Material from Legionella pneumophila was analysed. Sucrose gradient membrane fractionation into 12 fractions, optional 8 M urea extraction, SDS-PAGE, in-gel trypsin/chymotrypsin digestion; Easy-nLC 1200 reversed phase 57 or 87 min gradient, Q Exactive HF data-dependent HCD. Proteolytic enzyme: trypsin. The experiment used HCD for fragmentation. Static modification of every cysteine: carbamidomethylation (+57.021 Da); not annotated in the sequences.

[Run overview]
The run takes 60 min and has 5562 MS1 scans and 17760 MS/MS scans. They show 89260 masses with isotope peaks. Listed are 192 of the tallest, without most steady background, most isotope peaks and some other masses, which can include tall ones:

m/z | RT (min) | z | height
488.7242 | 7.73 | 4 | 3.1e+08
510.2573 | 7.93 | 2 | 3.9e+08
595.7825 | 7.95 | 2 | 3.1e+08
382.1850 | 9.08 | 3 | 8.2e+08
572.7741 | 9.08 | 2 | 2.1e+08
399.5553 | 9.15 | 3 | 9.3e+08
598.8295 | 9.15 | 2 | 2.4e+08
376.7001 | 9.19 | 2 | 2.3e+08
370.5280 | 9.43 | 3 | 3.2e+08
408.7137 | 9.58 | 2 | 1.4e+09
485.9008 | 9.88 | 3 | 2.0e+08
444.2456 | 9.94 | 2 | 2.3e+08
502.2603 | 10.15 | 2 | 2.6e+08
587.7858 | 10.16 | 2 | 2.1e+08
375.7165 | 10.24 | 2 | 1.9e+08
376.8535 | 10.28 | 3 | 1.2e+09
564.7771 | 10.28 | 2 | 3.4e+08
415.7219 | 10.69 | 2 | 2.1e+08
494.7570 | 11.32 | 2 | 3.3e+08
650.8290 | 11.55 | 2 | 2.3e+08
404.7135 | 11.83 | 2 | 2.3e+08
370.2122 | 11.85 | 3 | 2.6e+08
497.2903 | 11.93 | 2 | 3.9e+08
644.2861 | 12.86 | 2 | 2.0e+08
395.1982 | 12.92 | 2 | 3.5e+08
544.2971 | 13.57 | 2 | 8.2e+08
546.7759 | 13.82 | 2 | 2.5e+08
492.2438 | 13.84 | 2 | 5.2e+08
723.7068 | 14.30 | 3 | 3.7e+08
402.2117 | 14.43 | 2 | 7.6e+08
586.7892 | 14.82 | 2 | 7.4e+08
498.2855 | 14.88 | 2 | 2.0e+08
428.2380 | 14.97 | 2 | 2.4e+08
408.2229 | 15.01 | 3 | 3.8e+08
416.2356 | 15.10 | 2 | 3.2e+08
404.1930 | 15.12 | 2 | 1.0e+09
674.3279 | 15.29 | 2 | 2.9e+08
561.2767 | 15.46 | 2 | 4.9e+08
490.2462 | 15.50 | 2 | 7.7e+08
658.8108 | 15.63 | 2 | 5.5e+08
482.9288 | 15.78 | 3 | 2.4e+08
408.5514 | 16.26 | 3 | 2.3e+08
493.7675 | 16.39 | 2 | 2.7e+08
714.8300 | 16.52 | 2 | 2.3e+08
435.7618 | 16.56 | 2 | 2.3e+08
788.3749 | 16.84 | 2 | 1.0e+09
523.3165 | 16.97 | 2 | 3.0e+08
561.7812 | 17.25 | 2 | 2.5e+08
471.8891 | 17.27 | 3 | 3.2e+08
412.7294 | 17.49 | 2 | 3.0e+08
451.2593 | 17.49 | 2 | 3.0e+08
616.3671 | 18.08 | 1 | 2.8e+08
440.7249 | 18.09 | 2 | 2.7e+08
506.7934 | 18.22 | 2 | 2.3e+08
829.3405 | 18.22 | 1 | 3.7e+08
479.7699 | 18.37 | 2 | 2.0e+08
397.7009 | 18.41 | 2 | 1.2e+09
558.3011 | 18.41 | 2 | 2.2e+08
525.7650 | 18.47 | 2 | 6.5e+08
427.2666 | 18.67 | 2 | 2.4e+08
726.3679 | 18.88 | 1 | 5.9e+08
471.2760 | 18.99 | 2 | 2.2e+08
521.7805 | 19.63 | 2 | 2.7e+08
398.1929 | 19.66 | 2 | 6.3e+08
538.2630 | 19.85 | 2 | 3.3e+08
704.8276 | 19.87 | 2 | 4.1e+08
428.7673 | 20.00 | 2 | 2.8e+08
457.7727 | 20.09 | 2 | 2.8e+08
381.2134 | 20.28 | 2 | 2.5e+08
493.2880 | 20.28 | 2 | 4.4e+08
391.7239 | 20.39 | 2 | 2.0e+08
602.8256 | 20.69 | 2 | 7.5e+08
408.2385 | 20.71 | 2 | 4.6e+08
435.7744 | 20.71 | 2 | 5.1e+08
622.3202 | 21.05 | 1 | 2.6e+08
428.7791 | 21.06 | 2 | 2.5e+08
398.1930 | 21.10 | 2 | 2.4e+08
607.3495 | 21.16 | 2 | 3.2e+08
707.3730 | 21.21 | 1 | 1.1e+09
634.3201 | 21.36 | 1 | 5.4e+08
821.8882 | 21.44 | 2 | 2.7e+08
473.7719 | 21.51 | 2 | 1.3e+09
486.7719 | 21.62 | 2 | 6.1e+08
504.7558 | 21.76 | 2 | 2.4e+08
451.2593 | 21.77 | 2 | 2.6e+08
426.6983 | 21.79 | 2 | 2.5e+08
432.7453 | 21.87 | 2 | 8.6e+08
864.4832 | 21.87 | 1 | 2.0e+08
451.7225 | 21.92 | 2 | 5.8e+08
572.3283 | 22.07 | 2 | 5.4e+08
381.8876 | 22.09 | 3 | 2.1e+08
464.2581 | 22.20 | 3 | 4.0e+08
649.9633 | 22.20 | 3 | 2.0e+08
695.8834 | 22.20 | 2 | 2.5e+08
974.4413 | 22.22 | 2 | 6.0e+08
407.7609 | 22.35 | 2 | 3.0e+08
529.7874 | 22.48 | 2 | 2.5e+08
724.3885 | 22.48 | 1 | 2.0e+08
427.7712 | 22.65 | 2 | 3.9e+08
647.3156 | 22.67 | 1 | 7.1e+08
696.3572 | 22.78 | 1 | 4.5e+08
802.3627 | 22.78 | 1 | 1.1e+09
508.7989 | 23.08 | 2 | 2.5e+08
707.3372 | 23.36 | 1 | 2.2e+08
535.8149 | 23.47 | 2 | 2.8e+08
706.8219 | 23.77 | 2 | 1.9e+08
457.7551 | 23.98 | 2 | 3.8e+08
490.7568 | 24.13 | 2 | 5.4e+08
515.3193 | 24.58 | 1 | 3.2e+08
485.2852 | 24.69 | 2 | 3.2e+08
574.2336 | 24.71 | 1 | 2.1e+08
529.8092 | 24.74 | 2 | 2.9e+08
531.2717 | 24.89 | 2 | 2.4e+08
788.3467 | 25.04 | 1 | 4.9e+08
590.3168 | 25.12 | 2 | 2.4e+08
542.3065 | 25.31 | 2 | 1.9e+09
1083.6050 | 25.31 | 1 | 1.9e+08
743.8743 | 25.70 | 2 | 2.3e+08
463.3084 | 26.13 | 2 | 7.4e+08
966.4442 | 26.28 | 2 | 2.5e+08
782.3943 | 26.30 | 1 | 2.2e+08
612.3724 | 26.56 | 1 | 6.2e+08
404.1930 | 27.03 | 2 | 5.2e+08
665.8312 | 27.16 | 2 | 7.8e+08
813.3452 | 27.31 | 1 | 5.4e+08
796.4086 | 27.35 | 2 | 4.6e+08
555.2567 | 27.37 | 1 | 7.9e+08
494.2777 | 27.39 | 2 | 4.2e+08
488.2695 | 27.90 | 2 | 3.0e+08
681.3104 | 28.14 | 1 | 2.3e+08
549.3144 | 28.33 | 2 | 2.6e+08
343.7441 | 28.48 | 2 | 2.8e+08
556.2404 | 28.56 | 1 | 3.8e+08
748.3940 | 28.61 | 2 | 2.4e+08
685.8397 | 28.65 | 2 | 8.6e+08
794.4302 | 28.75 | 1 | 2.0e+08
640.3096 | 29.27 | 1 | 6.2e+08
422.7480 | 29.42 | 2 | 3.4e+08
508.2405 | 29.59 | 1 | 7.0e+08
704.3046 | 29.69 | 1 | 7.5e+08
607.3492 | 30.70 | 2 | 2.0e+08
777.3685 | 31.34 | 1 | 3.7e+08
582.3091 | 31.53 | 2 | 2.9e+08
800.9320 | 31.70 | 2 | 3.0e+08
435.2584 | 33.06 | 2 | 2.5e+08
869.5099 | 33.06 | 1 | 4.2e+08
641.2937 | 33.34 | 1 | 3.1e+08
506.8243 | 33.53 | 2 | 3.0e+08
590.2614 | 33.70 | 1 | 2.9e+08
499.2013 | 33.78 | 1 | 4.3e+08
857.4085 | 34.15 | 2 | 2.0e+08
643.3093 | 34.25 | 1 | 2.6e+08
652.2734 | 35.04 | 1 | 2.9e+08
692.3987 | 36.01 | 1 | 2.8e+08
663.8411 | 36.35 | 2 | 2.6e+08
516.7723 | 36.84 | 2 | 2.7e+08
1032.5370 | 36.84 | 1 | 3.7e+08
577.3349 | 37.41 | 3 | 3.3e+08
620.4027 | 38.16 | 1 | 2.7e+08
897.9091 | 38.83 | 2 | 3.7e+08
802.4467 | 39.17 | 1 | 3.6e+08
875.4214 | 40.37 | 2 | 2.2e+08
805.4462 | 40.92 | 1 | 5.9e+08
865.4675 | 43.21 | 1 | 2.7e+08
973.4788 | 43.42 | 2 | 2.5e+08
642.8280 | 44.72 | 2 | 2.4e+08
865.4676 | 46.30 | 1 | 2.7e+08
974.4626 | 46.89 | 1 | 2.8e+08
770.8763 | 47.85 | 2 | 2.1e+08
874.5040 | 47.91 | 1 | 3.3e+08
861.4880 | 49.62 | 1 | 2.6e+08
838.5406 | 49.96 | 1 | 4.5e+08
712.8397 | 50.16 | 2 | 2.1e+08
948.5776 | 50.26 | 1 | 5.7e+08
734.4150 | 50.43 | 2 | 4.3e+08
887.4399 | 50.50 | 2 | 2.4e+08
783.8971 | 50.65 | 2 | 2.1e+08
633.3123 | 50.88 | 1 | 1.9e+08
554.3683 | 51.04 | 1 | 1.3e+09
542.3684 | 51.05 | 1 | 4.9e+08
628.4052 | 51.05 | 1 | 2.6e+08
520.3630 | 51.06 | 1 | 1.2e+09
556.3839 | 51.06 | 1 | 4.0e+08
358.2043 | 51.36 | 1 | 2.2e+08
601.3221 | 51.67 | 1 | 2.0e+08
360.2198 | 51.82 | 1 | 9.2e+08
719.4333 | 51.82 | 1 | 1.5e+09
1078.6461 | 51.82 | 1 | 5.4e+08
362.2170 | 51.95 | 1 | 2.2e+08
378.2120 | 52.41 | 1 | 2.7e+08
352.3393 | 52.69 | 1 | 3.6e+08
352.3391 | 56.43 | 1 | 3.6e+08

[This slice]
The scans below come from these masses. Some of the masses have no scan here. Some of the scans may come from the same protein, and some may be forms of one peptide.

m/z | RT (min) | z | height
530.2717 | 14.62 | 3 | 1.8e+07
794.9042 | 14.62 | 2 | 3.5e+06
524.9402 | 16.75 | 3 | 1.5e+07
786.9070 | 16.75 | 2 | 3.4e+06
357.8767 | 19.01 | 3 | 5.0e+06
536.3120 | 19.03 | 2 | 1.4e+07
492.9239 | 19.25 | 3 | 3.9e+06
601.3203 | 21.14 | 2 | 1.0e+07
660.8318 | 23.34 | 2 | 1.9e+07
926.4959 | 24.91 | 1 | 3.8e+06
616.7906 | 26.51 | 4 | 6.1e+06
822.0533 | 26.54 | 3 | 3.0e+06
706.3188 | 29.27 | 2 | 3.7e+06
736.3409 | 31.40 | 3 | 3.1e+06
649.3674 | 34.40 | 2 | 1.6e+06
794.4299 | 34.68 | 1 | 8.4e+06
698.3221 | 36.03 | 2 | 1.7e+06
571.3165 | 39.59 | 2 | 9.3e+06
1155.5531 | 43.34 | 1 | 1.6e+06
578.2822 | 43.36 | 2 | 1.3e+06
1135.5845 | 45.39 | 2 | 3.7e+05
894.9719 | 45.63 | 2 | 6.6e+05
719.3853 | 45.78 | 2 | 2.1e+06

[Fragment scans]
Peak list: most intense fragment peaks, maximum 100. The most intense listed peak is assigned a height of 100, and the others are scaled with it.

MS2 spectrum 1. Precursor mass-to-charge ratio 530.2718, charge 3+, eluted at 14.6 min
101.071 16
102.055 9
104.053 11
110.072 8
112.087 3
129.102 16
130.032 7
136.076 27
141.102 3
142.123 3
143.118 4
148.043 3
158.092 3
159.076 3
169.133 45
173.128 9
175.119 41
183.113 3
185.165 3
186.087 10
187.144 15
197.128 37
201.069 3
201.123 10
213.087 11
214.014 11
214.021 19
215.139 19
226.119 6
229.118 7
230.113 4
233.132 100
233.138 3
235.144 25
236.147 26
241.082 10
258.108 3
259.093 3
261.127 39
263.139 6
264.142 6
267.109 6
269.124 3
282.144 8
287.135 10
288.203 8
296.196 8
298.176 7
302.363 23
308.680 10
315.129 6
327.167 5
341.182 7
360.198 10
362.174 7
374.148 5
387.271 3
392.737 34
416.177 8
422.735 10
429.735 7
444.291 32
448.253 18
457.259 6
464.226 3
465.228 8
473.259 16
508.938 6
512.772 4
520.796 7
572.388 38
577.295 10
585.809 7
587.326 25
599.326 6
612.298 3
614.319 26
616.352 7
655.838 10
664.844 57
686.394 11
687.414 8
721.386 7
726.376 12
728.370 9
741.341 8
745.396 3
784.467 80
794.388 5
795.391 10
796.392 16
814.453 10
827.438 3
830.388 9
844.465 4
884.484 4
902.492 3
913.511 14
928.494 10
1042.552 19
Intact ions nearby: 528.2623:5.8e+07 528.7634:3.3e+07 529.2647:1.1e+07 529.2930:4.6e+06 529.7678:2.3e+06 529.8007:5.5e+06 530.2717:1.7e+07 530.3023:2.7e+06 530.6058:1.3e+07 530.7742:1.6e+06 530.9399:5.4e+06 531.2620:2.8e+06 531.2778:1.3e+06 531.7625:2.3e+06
Proposed peptides:
#1 M(+15.99)LTGQEEPDKGVIR - confident, 99%
From: Energy-dependent translational throttle protein EttA (ettA, A0A378K2R6)
What each peak is:
imm Q	101.071
imm E	102.055
imm M	104.053
imm R-NH3	112.087
y1-NH3	158.092
int. TG	159.076
y1	175.119
int. GQ	186.087
int. LT-CO	187.144
b2-CH4SO	197.128
int. PD	213.087
int. LT	215.139
int. QE-CO	230.113
a2	233.132
int. EE-H2O	241.082
int. QE	258.108
int. EE	259.093
b2	261.127
int. TGQ-H2O	269.124
int. TGQ	287.135
y2	288.203
b3-CH4SO	298.176
int. GQE	315.129
int. PDK	341.182
b3	362.174
y3	387.271
y7^2	392.737
int. TGQE	416.177
y4	444.291
y8-H2O^2	448.253
y8^2	457.259
prec-CH4SO^3	508.938
y9-H2O^2	512.772
y5	572.388
y10-NH3^2	577.295
y10^2	585.809
b6-CH4SO	612.298
y11^2	614.319
y12-H2O^2	655.838
y12^2	664.844
y6	687.414
y13^2	721.386
b7-CH4SO	741.341
y7	784.467
y8	913.511
y9	1042.552

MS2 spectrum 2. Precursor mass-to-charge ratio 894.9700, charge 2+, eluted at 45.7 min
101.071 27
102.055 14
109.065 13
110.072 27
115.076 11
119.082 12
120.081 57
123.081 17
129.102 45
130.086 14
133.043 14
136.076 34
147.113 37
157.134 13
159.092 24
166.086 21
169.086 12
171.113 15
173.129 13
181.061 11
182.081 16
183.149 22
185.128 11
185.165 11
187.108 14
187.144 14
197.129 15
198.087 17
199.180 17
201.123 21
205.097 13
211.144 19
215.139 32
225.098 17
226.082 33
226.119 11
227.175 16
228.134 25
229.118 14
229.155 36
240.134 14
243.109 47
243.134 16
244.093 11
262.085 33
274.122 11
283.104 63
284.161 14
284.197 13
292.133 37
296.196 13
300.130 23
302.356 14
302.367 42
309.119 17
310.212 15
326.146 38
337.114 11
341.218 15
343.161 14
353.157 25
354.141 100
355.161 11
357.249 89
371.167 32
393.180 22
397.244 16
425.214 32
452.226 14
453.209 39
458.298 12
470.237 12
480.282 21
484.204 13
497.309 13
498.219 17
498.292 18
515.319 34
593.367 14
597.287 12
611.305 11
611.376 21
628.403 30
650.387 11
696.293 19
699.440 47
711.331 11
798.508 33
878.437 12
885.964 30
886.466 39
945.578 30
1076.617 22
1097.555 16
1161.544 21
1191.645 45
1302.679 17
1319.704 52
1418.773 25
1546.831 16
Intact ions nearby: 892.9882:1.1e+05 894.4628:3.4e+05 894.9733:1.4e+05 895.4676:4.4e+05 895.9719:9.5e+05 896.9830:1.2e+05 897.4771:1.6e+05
Proposed peptides:
#1 QNGAVQDMFVALGTPIK - confident, 99%
From: HlyD family secretion protein (yibH_2, A0A129DT60)
What each peak is:
a1	101.071
imm F	120.081
y1-H2O	129.102
y1-NH3	130.086
y1	147.113
int. AL-CO	157.134
int. AV	171.113
int. PI-CO	183.149
int. AL	185.128
int. PI	211.144
b2-H2O	225.098
b2-NH3	226.082
int. VQ	228.134
b2	243.109
int. QD	244.093
b3-NH3	283.104
int. VAL	284.197
b3	300.130
int. VALG	341.218
int. VQD	343.161
b4-H2O	353.157
b4-NH3	354.141
y3	357.249
b4	371.167
b5-H2O	452.226
b5-NH3	453.209
y4	458.298
b5	470.237
y5-H2O	497.309
y5-NH3	498.292
y5	515.319
y6-NH3	611.376
y6	628.403
b7-NH3	696.293
y7	699.440
y8	798.508
prec-H2O^2	885.964
prec-H2O^2 M+1	886.466
y9	945.578
y10	1076.617
b11	1161.544
y11	1191.645
y12-NH3	1302.679
y12	1319.704
y13	1418.773
y15	1546.831

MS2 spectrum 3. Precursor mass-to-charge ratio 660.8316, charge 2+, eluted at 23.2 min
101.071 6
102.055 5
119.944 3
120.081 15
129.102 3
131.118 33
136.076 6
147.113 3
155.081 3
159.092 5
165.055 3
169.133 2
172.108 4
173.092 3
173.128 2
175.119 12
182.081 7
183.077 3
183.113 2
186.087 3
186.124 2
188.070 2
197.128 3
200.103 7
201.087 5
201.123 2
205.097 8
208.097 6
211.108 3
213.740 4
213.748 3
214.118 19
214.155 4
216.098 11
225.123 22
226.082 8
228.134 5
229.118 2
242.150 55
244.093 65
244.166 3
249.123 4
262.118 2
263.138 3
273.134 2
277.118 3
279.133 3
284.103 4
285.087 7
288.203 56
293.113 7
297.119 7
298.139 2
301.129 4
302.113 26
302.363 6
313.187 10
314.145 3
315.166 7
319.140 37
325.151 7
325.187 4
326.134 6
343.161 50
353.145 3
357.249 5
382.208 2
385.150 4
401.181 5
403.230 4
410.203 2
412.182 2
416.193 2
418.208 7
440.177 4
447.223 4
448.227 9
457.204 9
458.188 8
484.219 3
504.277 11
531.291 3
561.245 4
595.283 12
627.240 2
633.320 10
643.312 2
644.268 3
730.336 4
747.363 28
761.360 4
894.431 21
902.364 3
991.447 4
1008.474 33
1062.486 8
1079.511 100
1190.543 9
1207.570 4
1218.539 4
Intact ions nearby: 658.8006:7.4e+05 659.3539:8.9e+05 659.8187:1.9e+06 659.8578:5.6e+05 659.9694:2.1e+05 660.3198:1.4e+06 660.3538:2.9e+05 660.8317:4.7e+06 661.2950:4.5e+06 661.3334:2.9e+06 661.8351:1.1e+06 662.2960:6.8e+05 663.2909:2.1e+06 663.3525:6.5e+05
Proposed peptides:
#1 IQANFNETDLR - confident, 99%
From: HlyD family secretion protein (yibH_2, A0A129DT60)
What each peak is:
imm Q	101.071
imm E	102.055
imm F	120.081
int. QA-CO	172.108
y1	175.119
int. AN	186.087
int. QA	200.103
int. DL-CO	201.123
a2	214.155
int. NE-CO	216.098
b2-NH3	225.123
int. NE-H2O	226.082
int. DL	229.118
b2	242.150
int. NE	244.093
int. NF	262.118
y2	288.203
b3	313.187
int. QAN	314.145
y3	403.230
b4-NH3	410.203
y4	504.277
y10-H2O^2	595.283
y5	633.320
y6-NH3	730.336
y6	747.363
y7	894.431
y8-NH3	991.447
y8	1008.474
y9-NH3	1062.486
y9	1079.511
y10-NH3	1190.543
y10	1207.570

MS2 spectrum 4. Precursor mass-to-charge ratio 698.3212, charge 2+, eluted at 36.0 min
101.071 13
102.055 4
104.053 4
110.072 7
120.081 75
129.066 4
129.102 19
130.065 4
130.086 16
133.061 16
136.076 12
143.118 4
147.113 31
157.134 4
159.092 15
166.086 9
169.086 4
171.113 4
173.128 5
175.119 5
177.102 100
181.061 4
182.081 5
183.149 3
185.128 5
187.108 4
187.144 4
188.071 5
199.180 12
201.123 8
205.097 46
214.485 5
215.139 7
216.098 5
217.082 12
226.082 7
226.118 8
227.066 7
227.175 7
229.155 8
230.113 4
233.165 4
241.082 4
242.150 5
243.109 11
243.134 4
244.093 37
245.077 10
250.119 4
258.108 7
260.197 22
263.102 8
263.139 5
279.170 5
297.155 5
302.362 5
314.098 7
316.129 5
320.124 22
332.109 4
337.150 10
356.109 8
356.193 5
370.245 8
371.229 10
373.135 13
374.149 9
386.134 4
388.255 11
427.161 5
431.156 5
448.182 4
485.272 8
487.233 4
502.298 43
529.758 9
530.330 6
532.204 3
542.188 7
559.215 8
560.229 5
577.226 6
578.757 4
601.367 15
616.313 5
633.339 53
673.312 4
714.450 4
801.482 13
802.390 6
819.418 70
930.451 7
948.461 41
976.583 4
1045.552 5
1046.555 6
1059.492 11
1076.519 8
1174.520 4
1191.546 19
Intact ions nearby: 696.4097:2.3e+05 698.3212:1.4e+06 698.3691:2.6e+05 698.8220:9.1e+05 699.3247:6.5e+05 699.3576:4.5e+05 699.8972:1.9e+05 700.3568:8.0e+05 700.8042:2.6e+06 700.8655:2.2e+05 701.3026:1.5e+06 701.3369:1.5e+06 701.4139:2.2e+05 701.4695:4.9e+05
Proposed peptides:
#1 GFDQEWMNQLK - confident, 99%
From: Uncharacterized protein (JBJ86_00190, A0AAN5PGH2)
What each peak is:
imm Q	101.071
imm E	102.055
imm M	104.053
imm F	120.081
y1-H2O	129.102
y1-NH3	130.086
y1	147.113
imm W	159.092
a2	177.102
b2	205.097
int. DQ-CO	216.098
int. QE-CO	230.113
int. QL	242.150
int. NQ	243.109
int. DQ	244.093
int. QE	258.108
y2	260.197
int. FD	263.102
int. EW	316.129
b3	320.124
int. NQL	356.193
y3-H2O	370.245
y3-NH3	371.229
int. DQE	373.135
int. MNQ	374.149
y3	388.255
b4-NH3	431.156
b4	448.182
y4-NH3	485.272
int. MNQL	487.233
y4	502.298
y8-H2O^2	529.758
b5-H2O	559.215
int. WMNQ	560.229
b5	577.226
y5-NH3	616.313
y5	633.339
y6-NH3	802.390
y6	819.418
y7-H2O	930.451
y7	948.461
y8-NH3	1059.492
y8	1076.519
y9-NH3	1174.520
y9	1191.546

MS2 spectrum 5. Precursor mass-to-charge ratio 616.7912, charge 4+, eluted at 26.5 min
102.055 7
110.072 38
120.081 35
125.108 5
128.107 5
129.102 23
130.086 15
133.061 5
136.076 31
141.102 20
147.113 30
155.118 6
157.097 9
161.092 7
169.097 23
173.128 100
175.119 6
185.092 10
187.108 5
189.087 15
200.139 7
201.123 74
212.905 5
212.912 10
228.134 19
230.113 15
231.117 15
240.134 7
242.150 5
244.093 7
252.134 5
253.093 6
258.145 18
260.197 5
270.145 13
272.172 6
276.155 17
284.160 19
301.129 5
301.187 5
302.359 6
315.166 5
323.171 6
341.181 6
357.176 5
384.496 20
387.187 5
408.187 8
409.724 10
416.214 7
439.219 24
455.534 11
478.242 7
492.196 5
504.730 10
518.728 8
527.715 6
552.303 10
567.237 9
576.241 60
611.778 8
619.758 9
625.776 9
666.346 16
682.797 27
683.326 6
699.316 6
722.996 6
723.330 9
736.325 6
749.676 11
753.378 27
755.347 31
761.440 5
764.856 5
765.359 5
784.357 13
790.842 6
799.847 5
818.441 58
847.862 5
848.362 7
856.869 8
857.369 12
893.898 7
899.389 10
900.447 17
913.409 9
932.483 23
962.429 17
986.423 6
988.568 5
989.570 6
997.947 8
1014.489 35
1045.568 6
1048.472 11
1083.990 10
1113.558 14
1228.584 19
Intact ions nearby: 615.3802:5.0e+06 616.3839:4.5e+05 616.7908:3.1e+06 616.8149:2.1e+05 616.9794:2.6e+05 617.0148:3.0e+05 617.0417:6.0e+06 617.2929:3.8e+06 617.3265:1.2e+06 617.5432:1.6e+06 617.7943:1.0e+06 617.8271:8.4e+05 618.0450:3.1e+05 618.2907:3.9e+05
Proposed peptides:
#1 ISPATAHEEYHDVNFSNLYEK - confident, 99%
From: Uncharacterized protein (JBJ86_00190, A0AAN5PGH2)
What each peak is:
imm E	102.055
imm H	110.072
imm F	120.081
y1-H2O	129.102
y1-NH3	130.086
imm Y	136.076
int. PA-CO	141.102
y1	147.113
int. SP-CO	157.097
int. PA	169.097
a2	173.128
int. SP	185.092
int. NL-CO	200.139
b2	201.123
int. NL	228.134
int. PAT-H2O	252.134
int. HD	253.093
y2-H2O	258.145
int. PAT	270.145
y2	276.155
int. YH	301.129
int. SNL	315.166
int. PATA	341.181
int. SPAT	357.176
y3	439.219
int. PATAH	478.242
y4	552.303
y5	666.346
y11^2	683.326
y17^3	699.316
y18^3	722.996
y18^3 M+1	723.330
y6	753.378
y19^3	755.347
y12^2	764.856
y12^2 M+1	765.359
y20^3	784.357
y14^2	893.898
y7	900.447
y15^2	962.429
y16^2	997.947
y8	1014.489
y17^2	1048.472
y18^2	1083.990
y9	1113.558
y10	1228.584

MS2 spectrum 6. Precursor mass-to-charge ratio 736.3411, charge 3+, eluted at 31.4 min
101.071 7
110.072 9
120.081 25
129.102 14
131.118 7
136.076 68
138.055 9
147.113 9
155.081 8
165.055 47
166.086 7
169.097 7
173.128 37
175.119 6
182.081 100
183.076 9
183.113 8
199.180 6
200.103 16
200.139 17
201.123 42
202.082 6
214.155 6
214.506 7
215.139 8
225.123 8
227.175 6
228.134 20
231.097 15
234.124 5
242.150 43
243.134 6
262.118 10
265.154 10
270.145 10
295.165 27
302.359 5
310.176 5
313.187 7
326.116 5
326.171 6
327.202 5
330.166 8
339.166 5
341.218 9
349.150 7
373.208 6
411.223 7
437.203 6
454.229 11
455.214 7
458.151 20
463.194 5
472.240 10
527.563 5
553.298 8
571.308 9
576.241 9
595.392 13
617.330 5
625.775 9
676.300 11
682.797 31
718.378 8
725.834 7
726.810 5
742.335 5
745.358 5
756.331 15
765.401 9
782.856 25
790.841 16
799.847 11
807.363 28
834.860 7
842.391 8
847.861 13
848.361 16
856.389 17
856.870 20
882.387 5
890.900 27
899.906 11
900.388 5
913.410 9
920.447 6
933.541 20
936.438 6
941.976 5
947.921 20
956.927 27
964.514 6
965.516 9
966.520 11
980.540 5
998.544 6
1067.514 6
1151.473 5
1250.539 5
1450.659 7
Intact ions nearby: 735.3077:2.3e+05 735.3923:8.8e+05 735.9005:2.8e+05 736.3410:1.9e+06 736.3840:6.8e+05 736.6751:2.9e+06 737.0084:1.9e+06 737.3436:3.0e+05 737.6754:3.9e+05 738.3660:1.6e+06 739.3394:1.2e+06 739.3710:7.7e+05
Compared with scan 5, the neutral mass is about 257.13 Da lighter. Shared peaks include that scan's b2. Shifted by that mass: scan 5's y3 to 182.081 (y1 here), y4 to 295.165 (y2 here).
Proposed peptides:
#1 ISPATAHEEYHDVNFSNLY - confident, 99%
From: Uncharacterized protein (JBJ86_00190, A0AAN5PGH2)
What each peak is:
imm H	110.072
imm F	120.081
imm Y	136.076
a2	173.128
y1	182.081
b2-H2O	183.113
b2	201.123
int. PAT	270.145
y2	295.165
int. NFS	349.150
int. NFSN	463.194
b12^2	676.300
b13^2	725.834
y12-H2O^2	756.331
b14^2	782.856
b15^2	856.389
b16-H2O^2	890.900
b16^2	899.906
b9	936.438
b17-H2O^2	947.921
b17^2	956.927
b13	1450.659

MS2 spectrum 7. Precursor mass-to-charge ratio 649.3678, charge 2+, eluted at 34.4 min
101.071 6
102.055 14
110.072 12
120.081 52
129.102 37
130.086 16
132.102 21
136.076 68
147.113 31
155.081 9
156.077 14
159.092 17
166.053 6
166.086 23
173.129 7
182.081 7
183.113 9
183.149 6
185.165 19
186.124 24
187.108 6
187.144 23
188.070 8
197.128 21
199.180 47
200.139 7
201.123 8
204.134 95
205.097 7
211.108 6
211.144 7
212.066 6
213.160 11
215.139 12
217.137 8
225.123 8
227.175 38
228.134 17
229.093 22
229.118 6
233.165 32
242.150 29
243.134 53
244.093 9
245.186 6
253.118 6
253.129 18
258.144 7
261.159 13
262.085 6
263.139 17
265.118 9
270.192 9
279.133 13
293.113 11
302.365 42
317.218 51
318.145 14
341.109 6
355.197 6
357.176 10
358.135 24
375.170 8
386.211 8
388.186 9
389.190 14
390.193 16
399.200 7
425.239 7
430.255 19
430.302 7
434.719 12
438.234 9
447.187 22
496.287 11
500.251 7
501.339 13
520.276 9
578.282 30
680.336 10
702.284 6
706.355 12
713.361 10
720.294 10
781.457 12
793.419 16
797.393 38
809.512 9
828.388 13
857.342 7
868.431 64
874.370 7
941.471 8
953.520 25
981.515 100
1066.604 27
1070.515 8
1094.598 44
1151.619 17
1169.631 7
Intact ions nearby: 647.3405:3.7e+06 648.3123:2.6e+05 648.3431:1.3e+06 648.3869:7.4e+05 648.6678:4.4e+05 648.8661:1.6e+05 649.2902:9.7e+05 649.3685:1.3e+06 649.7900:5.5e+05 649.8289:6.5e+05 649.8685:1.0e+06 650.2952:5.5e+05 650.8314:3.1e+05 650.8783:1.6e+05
Proposed peptides:
#1 RLPEWDAIIGK - confident, 99%
From: Energy-dependent translational throttle protein EttA (ettA, A0A378K2R6)
What each peak is:
imm E	102.055
y1-H2O	129.102
y1-NH3	130.086
y1	147.113
imm W	159.092
y2-H2O	186.124
y2-NH3	187.108
y2	204.134
b2	270.192
y3	317.218
b6-H2O^2	390.193
b6^2	399.200
y4	430.302
b7^2	434.719
b4	496.287
y5	501.339
b6	797.393
b7	868.431
a8	953.520
b8	981.515
a9	1066.604
b9	1094.598
b10	1151.619

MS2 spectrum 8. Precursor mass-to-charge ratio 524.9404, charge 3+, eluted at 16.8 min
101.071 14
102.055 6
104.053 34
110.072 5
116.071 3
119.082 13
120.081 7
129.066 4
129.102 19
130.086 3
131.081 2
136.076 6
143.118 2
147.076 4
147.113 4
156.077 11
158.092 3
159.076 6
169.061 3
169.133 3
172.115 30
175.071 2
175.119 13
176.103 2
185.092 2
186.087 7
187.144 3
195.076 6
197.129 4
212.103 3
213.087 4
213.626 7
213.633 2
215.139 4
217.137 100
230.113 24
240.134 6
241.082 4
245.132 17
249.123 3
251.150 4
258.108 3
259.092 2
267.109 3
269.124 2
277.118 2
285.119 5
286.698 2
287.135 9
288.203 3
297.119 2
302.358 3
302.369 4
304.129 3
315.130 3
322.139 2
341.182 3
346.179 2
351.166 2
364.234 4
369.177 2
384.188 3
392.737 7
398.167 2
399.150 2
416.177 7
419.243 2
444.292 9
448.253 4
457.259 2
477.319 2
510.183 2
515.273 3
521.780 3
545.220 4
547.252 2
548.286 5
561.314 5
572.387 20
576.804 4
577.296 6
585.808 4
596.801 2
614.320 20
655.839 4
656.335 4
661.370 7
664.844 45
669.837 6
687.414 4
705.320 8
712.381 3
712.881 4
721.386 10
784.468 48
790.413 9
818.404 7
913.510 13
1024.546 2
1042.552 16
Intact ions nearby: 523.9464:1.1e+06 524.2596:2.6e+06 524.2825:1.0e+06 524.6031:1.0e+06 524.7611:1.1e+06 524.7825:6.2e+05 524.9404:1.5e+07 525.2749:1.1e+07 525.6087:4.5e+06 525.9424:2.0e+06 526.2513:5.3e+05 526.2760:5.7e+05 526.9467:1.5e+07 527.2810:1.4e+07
Relative to scan 1, this peptide measures about 15.99 Da lighter. The peaks in common include that scan's y7^2, y8, y8^2, y9, y10^2, y11^2, y12^2 and y13^2. Moved by the same mass: that scan's b2 to 245.132, b3 to 346.179.
Proposed peptides:
#1 MLTGQEEPDKGVIR - confident, 99%
From: Energy-dependent translational throttle protein EttA (ettA, A0A378K2R6)
What each peak is:
imm Q	101.071
imm E	102.055
imm M	104.053
int. TG-CO	131.081
y1-NH3	158.092
int. TG	159.076
y1	175.119
int. PD-CO	185.092
int. GQ	186.087
int. LT-CO	187.144
int. LT-H2O	197.129
int. PD	213.087
int. LT	215.139
a2	217.137
int. QE-CO	230.113
int. EE-H2O	241.082
b2	245.132
int. QE	258.108
int. EE	259.092
int. TGQ-H2O	269.124
y5^2	286.698
int. TGQ	287.135
y2	288.203
int. GQE-H2O	297.119
int. GQE	315.130
int. PDK	341.182
b3	346.179
y7^2	392.737
int. TGQE	416.177
y4	444.292
y8-H2O^2	448.253
y8^2	457.259
y9^2	521.780
y5	572.387
y10-H2O^2	576.804
y10-NH3^2	577.296
y10^2	585.808
y11^2	614.320
y12-H2O^2	655.839
y12-NH3^2	656.335
y12^2	664.844
y6	687.414
y13-H2O^2	712.381
y13-H2O^2 M+1	712.881
y13^2	721.386
y7	784.468
y8	913.510
y9-H2O	1024.546
y9	1042.552

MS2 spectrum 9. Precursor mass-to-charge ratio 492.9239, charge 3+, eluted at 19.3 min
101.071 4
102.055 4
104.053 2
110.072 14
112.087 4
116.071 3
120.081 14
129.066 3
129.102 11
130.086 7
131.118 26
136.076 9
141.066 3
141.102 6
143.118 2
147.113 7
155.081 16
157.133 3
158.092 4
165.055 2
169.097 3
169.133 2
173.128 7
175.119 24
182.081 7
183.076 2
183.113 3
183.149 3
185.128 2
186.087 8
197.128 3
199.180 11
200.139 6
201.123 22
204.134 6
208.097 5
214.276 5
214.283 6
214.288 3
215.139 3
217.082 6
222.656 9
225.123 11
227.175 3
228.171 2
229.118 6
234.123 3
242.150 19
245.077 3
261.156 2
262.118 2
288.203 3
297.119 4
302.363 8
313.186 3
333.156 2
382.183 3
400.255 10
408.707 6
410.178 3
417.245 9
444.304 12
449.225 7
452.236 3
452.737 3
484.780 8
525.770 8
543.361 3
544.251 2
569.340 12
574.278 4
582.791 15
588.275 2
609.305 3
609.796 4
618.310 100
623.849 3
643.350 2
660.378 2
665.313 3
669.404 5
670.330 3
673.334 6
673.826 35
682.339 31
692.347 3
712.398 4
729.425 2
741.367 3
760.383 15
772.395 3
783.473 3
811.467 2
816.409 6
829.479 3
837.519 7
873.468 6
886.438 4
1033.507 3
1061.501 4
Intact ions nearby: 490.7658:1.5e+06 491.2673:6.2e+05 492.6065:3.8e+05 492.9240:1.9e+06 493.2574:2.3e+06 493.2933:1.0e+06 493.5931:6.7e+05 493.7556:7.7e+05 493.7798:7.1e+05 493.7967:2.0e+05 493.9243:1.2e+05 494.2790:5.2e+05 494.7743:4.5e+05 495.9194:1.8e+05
Against scan 3, this peptide measures about 156.10 Da heavier. Recurring here: that scan's b2, b3 and y1. Moved by the same mass: that scan's y2 to 444.304 (y3 here), y4 to 660.378 (y5 here).
Proposed peptides:
#1 IQANFNETDLRR - confident, 99%
From: HlyD family secretion protein (yibH_2, A0A129DT60)
What each peak is:
imm Q	101.071
imm E	102.055
imm R-NH3	112.087
imm F	120.081
y1-NH3	158.092
y1	175.119
int. AN	186.087
int. DL-CO	201.123
int. TD	217.082
y3^2	222.656
b2-NH3	225.123
int. DL	229.118
int. NF-CO	234.123
b2	242.150
int. NF	262.118
b3	313.186
int. ANF	333.156
y3	444.304
y7^2	452.236
y7^2 M+1	452.737
y8^2	525.770
y9-NH3^2	574.278
y9^2	582.791
y10-H2O^2	609.305
y10-NH3^2	609.796
y10^2	618.310
y5-NH3	643.350
y5	660.378
b6-H2O	670.330
y11-H2O^2	673.334
y11-NH3^2	673.826
y11^2	682.339
y6-NH3	772.395
y7-NH3	886.438
y8-NH3	1033.507

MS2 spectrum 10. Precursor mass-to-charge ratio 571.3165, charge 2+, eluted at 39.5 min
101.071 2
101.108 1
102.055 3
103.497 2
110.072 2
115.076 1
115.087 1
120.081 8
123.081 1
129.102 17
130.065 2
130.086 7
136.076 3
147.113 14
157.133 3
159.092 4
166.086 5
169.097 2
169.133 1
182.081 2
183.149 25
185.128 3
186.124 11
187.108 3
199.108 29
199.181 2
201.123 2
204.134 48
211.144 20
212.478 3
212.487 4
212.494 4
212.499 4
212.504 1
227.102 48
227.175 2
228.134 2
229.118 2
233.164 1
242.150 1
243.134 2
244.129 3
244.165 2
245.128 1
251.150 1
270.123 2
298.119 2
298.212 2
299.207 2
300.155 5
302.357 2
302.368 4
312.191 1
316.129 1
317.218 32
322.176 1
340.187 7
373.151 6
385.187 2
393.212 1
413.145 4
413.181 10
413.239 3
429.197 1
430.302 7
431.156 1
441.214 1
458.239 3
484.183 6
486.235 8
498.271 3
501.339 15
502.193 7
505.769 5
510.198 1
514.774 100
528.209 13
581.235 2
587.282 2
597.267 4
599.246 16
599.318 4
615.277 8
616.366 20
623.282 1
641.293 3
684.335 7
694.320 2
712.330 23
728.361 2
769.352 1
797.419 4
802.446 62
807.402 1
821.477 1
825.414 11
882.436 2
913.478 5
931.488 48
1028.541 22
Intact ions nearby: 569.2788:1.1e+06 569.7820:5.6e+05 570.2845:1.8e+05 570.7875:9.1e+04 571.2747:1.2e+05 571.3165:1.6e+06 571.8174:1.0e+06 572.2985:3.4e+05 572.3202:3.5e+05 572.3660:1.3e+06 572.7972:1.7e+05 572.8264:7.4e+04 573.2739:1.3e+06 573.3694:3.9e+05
Relative to scan 7, this peptide measures about 156.10 Da lighter. Recurring here: that scan's y1, y2, y3, y4 and y5. Shifted by that mass: scan 7's b4 to 340.187 (b3 here), b6 to 641.293 (b5 here), b7 to 712.330 (b6 here), b8 to 825.414 (b7 here).
Proposed peptides:
#1 LPEWDAIIGK - confident, 99%
From: Energy-dependent translational throttle protein EttA (ettA, A0A378K2R6)
What each peak is:
imm K	101.108
imm E	102.055
y1-H2O	129.102
y1-NH3	130.086
y1	147.113
int. AI-CO	157.133
imm W	159.092
a2	183.149
int. AI	185.128
y2-H2O	186.124
y2-NH3	187.108
int. PE-CO	199.108
int. II-CO	199.181
y2	204.134
b2	211.144
int. PE	227.102
int. II	227.175
int. EW-H2O	298.119
int. AII	298.212
y3-H2O	299.207
int. DAI	300.155
a3	312.191
int. EW	316.129
y3	317.218
b3-H2O	322.176
b3	340.187
int. WDA	373.151
y7-NH3^2	393.212
int. EWD-H2O	413.145
int. PEW	413.181
int. DAII	413.239
y4	430.302
int. EWD	431.156
int. WDAI	486.235
y5	501.339
int. EWDA	502.193
y9-H2O^2	505.769
y9^2	514.774
int. PEWD	528.209
int. PEWDA	599.246
y6	616.366
b5-H2O	623.282
b5	641.293
a6	684.335
b6-H2O	694.320
b6	712.330
a7	797.419
y7	802.446
b7-H2O	807.402
b7	825.414
y8-H2O	913.478
y8	931.488
y9	1028.541

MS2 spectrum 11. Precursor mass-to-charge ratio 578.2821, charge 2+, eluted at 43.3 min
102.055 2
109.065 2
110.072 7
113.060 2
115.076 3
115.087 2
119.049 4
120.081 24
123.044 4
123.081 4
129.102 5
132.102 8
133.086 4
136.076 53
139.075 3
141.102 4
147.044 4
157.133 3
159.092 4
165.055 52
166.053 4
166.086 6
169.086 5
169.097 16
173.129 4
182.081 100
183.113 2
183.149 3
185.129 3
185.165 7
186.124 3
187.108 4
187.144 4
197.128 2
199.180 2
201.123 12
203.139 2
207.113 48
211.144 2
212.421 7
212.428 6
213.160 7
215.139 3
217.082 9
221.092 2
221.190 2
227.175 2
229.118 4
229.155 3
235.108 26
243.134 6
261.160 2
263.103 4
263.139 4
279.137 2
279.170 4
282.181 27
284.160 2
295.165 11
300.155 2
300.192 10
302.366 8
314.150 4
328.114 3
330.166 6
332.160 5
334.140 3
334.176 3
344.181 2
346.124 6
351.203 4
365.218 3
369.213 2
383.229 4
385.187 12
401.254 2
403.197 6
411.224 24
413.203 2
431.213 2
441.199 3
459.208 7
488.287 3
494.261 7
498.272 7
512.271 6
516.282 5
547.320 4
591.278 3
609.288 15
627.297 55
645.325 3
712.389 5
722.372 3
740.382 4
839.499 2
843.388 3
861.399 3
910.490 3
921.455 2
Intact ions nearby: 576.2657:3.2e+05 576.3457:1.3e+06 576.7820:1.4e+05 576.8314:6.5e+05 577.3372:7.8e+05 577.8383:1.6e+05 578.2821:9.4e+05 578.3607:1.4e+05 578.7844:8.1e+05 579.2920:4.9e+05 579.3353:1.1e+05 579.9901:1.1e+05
Proposed peptides:
#1 SFPALETDIY - confident, 99%
From: Uncharacterized protein (JBJ86_00190, A0AAN5PGH2)
What each peak is:
imm E	102.055
imm F	120.081
imm Y	136.076
y1	182.081
a2	207.113
b2	235.108
int. PAL	282.181
y2	295.165
b3-H2O	314.150
int. ETD-H2O	328.114
int. TDI	330.166
b3	332.160
int. LET	344.181
int. ETD	346.124
b4-H2O	385.187
b4	403.197
int. PALE	411.224
int. LETD	459.208
a5	488.287
b5-H2O	498.272
int. PALET	512.271
b5	516.282
int. PALETD	627.297
b6	645.325
b8-H2O	843.388
b8	861.399
y8	921.455

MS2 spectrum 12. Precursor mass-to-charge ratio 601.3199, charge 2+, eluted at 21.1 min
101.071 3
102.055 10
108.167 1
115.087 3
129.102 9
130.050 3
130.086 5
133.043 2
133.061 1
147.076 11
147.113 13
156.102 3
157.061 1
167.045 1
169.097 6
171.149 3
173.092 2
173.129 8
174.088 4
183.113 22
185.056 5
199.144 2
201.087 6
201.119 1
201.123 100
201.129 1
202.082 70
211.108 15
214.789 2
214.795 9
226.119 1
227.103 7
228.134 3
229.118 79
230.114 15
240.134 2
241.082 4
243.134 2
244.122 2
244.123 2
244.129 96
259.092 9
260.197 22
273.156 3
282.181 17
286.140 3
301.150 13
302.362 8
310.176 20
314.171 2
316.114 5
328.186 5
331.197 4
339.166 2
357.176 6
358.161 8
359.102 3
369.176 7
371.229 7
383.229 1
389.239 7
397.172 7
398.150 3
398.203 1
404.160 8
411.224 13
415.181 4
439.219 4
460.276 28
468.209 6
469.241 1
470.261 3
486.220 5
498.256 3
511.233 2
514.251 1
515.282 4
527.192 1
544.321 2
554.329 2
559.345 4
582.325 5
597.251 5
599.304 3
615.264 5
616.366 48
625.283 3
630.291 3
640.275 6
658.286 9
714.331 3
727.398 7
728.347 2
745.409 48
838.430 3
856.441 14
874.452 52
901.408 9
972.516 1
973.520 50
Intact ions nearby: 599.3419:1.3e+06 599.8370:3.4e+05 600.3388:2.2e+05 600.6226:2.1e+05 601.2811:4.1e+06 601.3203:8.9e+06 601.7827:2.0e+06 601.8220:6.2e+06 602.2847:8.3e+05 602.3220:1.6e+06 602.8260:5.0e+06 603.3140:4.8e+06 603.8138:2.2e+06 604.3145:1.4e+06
Proposed peptides:
#1 EVVEEGVAEIK - confident, 99%
From: Energy-dependent translational throttle protein EttA (ettA, A0A378K2R6)
What each peak is:
a1	102.055
y1-H2O	129.102
y1-NH3	130.086
y1	147.113
int. VV-CO	171.149
int. AE-CO	173.092
int. VV	199.144
int. AE	201.087
a2	201.123
b2-H2O	211.108
int. GVA	228.134
b2	229.118
int. EE-H2O	241.082
int. EI	243.134
int. EE	259.092
y2	260.197
int. EGV	286.140
b3-H2O	310.176
int. AEI	314.171
int. EEG	316.114
b3	328.186
int. EGVA	357.176
int. VEE	358.161
y3-H2O	371.229
y3	389.239
int. VEEG	415.181
b4-H2O	439.219
y4	460.276
y5	559.345
y6	616.366
b6-H2O	625.283
y7-H2O	727.398
y7	745.409
y8-H2O	856.441
y8	874.452
y9	973.520

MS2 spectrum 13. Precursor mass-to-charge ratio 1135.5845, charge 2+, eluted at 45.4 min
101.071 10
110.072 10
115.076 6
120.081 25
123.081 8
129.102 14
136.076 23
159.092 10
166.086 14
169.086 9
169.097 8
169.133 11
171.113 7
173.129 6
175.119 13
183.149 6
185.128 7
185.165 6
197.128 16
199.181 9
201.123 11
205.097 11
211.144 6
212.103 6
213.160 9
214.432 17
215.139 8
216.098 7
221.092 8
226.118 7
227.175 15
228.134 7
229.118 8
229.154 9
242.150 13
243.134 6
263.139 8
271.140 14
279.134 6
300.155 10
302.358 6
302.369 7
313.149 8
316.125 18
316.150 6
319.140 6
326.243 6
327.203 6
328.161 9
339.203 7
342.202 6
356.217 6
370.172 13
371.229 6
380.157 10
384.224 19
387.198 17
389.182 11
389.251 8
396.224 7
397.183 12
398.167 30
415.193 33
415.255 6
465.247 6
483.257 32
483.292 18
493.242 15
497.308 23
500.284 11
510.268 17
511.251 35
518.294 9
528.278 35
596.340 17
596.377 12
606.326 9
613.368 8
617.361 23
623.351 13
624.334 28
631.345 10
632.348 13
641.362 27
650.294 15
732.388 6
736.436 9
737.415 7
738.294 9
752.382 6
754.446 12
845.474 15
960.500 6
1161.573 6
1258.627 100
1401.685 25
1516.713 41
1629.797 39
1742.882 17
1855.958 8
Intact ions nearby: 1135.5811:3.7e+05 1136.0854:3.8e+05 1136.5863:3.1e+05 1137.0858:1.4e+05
Proposed peptides:
#1 SGGNVLLLDE(+14.02)PSNDLDVETLR - fairly confident, 90%
From: Energy-dependent translational throttle protein EttA (ettA, A0A378K2R6)
What each peak is:
y1	175.119
int. VL-CO	185.165
int. TL-H2O	197.128
int. LL-CO	199.181
int. LD-CO	201.123
int. VL	213.160
int. TL	215.139
int. LL	227.175
int. LD	229.118
int. GNV	271.140
b4	316.125
int. VLL	326.243
int. NVL	327.203
int. GGNV	328.161
int. LLD	342.202
int. GNVL	384.224
a5	387.198
y3	389.251
b5-H2O	397.183
b5-NH3	398.167
b5	415.193
y4-H2O	500.284
b6-H2O	510.268
b6-NH3	511.251
y4	518.294
b6	528.278
a7	613.368
y5	617.361
b7-H2O	623.351
b7-NH3	624.334
b7	641.362
y6	732.388
b8-H2O	736.436
b8-NH3	737.415
b8	754.446
y7	845.474
y8	960.500
y10	1161.573
y11	1258.627
y12	1401.685
y13	1516.713
y14	1629.797
y15	1742.882
y16	1855.958

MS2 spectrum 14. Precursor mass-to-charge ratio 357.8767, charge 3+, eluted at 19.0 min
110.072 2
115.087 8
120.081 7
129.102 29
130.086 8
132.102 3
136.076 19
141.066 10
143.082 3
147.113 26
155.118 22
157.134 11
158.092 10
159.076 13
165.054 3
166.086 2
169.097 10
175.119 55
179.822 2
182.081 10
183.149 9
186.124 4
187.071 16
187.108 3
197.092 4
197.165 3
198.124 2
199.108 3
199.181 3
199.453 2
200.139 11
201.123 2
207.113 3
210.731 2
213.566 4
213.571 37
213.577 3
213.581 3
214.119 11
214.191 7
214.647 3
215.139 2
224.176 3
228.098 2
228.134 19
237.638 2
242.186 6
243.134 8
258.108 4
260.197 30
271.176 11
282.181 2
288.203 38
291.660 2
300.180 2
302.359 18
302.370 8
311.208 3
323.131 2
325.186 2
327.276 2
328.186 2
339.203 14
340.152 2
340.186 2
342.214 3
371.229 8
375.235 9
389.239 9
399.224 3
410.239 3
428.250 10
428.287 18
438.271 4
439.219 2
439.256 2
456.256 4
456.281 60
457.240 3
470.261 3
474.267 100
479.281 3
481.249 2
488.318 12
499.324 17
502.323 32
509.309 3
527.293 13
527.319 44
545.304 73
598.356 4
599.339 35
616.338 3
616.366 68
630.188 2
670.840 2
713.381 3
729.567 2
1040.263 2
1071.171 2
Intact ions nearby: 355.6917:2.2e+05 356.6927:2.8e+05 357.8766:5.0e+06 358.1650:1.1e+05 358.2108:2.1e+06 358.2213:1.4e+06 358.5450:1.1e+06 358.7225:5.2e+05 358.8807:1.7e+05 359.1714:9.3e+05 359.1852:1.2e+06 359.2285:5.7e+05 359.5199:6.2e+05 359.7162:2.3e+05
Proposed peptides:
#1 KLDVAADALR - confident, 99%
From: Energy-dependent translational throttle protein EttA (ettA, A0A378K2R6)
What each peak is:
int. AA-CO	115.087
int. AA	143.082
y1-NH3	158.092
int. AD-CO	159.076
y1	175.119
int. AD	187.071
a2	214.191
b2-H2O	224.176
y4^2	237.638
b2	242.186
int. AAD	258.108
y2-NH3	271.176
y2	288.203
int. LDV	328.186
b3-H2O	339.203
b3-NH3	340.186
y3-NH3	342.214
int. LDVA	399.224
a4	428.287
b4-H2O	438.271
b4-NH3	439.256
y4-H2O	456.256
b4	456.281
y4-NH3	457.240
y4	474.267
a5	499.324
b5-H2O	509.309
y5-H2O	527.293
b5	527.319
y5	545.304
b6	598.356
y6	616.338
b7	713.381

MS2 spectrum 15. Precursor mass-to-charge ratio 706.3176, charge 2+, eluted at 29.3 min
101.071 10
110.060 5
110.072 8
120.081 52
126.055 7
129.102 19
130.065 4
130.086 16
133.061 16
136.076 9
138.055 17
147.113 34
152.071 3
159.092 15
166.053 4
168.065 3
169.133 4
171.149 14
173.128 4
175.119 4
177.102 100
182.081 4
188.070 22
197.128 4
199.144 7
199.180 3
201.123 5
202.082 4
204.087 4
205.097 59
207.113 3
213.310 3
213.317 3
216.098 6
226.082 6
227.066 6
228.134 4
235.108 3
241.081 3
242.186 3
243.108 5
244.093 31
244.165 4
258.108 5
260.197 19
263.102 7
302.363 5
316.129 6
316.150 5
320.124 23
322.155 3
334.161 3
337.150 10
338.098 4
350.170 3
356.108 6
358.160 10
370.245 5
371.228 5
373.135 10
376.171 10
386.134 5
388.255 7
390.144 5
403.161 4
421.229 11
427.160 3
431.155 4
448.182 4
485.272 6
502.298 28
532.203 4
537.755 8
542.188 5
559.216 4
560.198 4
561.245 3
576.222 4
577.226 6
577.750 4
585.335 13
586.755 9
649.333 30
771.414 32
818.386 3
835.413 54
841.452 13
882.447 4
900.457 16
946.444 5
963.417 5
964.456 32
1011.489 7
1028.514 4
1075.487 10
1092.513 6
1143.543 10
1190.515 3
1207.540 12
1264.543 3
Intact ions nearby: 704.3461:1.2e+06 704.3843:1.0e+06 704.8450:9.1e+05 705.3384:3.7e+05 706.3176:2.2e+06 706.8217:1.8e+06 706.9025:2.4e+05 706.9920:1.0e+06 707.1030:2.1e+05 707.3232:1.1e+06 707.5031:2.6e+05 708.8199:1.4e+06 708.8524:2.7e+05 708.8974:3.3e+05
Relative to scan 4, this peptide measures about 15.99 Da heavier. Shared peaks include scan 4's b2, b3, b4, b5, y1, y2, y3 and y4. Shifted by that mass: that scan's y5 to 649.333, y6 to 835.413, y7 to 964.456, y8 to 1092.513, y9 to 1207.540.
Proposed peptides:
#1 GFDQEWM(+15.99)NQLK - confident, 99%
From: Uncharacterized protein (JBJ86_00190, A0AAN5PGH2)
What each peak is:
imm Q	101.071
imm F	120.081
y1-H2O	129.102
y1-NH3	130.086
y1	147.113
imm W	159.092
a2	177.102
b2	205.097
int. DQ-CO	216.098
int. FD-CO	235.108
y2-H2O	242.186
int. NQ	243.108
int. DQ	244.093
int. QE	258.108
y2	260.197
int. FD	263.102
int. EW	316.129
b3	320.124
y3-H2O	370.245
y3-NH3	371.228
int. DQE	373.135
y3	388.255
int. M(+15.99)NQ	390.144
b4-NH3	431.155
b4	448.182
y4-NH3	485.272
y4	502.298
y8-H2O^2	537.755
b5-H2O	559.216
b5-NH3	560.198
int. WM(+15.99)NQ	576.222
b5	577.226
y5-CH4SO	585.335
y5	649.333
y6-CH4SO	771.414
y6-NH3	818.386
y6	835.413
y7-CH4SO	900.457
y7-H2O	946.444
y7	964.456
y8-CH4SO	1028.514
y8-NH3	1075.487
y8	1092.513
y9-CH4SO	1143.543
y9-NH3	1190.515
y9	1207.540

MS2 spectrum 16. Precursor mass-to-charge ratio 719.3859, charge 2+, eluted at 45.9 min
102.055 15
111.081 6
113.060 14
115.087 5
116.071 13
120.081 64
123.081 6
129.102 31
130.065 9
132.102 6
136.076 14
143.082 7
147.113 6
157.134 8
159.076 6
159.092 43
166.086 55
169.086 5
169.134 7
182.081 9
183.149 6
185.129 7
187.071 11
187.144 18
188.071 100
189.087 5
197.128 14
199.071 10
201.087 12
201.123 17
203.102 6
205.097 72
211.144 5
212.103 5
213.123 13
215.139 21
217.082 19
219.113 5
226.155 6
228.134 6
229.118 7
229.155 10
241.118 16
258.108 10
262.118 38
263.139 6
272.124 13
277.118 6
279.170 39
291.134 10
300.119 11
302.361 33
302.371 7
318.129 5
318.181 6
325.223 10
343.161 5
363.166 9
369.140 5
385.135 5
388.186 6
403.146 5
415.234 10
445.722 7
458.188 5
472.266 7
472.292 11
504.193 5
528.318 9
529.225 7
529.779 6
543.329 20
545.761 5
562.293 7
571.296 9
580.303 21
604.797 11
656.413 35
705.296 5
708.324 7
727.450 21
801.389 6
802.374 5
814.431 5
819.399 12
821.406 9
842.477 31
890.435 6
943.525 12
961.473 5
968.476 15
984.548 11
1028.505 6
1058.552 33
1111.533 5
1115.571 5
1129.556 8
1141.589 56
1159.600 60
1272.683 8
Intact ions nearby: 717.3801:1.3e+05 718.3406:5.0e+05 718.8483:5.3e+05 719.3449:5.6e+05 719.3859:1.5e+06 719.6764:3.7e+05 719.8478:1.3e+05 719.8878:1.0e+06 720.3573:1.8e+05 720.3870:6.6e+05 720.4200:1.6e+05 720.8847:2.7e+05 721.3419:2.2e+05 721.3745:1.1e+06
Proposed peptides:
#1 KPVFAIADTDTLF - confident, 99%
From: HlyD family secretion protein (yibH_2, A0A129DT60)
What each peak is:
imm F	120.081
y1	166.086
b2	226.155
y2	279.170
int. TDT-H2O	300.119
int. TDT	318.129
int. VFA	318.181
b3	325.223
int. ADTD	403.146
int. PVFA	415.234
b9^2	472.266
b4	472.292
int. PVFAI	528.318
b10^2	529.779
b5	543.329
b11-H2O^2	571.296
b11^2	580.303
b6	656.413
b7	727.450
b8	842.477
b9	943.525
b10	1058.552
b11-H2O	1141.589
b11	1159.600
b12	1272.683

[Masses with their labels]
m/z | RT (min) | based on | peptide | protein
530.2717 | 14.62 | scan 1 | M(+15.99)LTGQEEPDKGVIR | ettA
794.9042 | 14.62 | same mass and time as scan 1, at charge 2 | M(+15.99)LTGQEEPDKGVIR | ettA
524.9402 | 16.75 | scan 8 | MLTGQEEPDKGVIR | ettA
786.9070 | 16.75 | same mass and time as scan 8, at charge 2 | MLTGQEEPDKGVIR | ettA
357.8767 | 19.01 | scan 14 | KLDVAADALR | ettA
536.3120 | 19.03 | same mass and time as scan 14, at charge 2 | KLDVAADALR | ettA
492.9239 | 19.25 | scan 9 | IQANFNETDLRR | HlyD family secretion protein (A0A129DT60)
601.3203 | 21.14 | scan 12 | EVVEEGVAEIK | ettA
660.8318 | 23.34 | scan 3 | IQANFNETDLR | HlyD family secretion protein (A0A129DT60)
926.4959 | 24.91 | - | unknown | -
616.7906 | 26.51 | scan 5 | ISPATAHEEYHDVNFSNLYEK | Uncharacterized protein (A0AAN5PGH2)
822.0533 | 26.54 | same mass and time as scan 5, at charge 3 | ISPATAHEEYHDVNFSNLYEK | Uncharacterized protein (A0AAN5PGH2)
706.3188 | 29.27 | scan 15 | GFDQEWM(+15.99)NQLK | Uncharacterized protein (A0AAN5PGH2)
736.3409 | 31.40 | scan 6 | ISPATAHEEYHDVNFSNLY | Uncharacterized protein (A0AAN5PGH2)
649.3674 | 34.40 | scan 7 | RLPEWDAIIGK | ettA
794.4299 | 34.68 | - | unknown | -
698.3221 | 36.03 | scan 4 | GFDQEWMNQLK | Uncharacterized protein (A0AAN5PGH2)
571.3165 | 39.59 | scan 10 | LPEWDAIIGK | ettA
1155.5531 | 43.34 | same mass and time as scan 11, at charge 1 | SFPALETDIY | Uncharacterized protein (A0AAN5PGH2)
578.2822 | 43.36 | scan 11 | SFPALETDIY | Uncharacterized protein (A0AAN5PGH2)
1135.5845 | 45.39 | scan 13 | SGGNVLLLDE(+14.02)PSNDLDVETLR | ettA
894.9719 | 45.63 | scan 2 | QNGAVQDMFVALGTPIK | HlyD family secretion protein (A0A129DT60)
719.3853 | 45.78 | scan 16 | KPVFAIADTDTLF | HlyD family secretion protein (A0A129DT60)

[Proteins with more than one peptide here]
- Scans 1, 7, 8, 10, 12, 13 and 14: 6 peptides of Energy-dependent translational throttle protein EttA (ettA, A0A378K2R6). These scans cover residues 88-98, 145-164, 370-383 and 463-483 of its 557 residues.
- Scans 2, 3, 9 and 16: 4 peptides of HlyD family secretion protein (yibH_2, A0A129DT60). These scans cover residues 199-215 and 218-242 of its 330 residues.
- Scans 4, 5, 6, 11 and 15: 4 peptides of Uncharacterized protein (JBJ86_00190, A0AAN5PGH2). These scans cover residues 49-69, 72-81 and 119-129 of its 163 residues.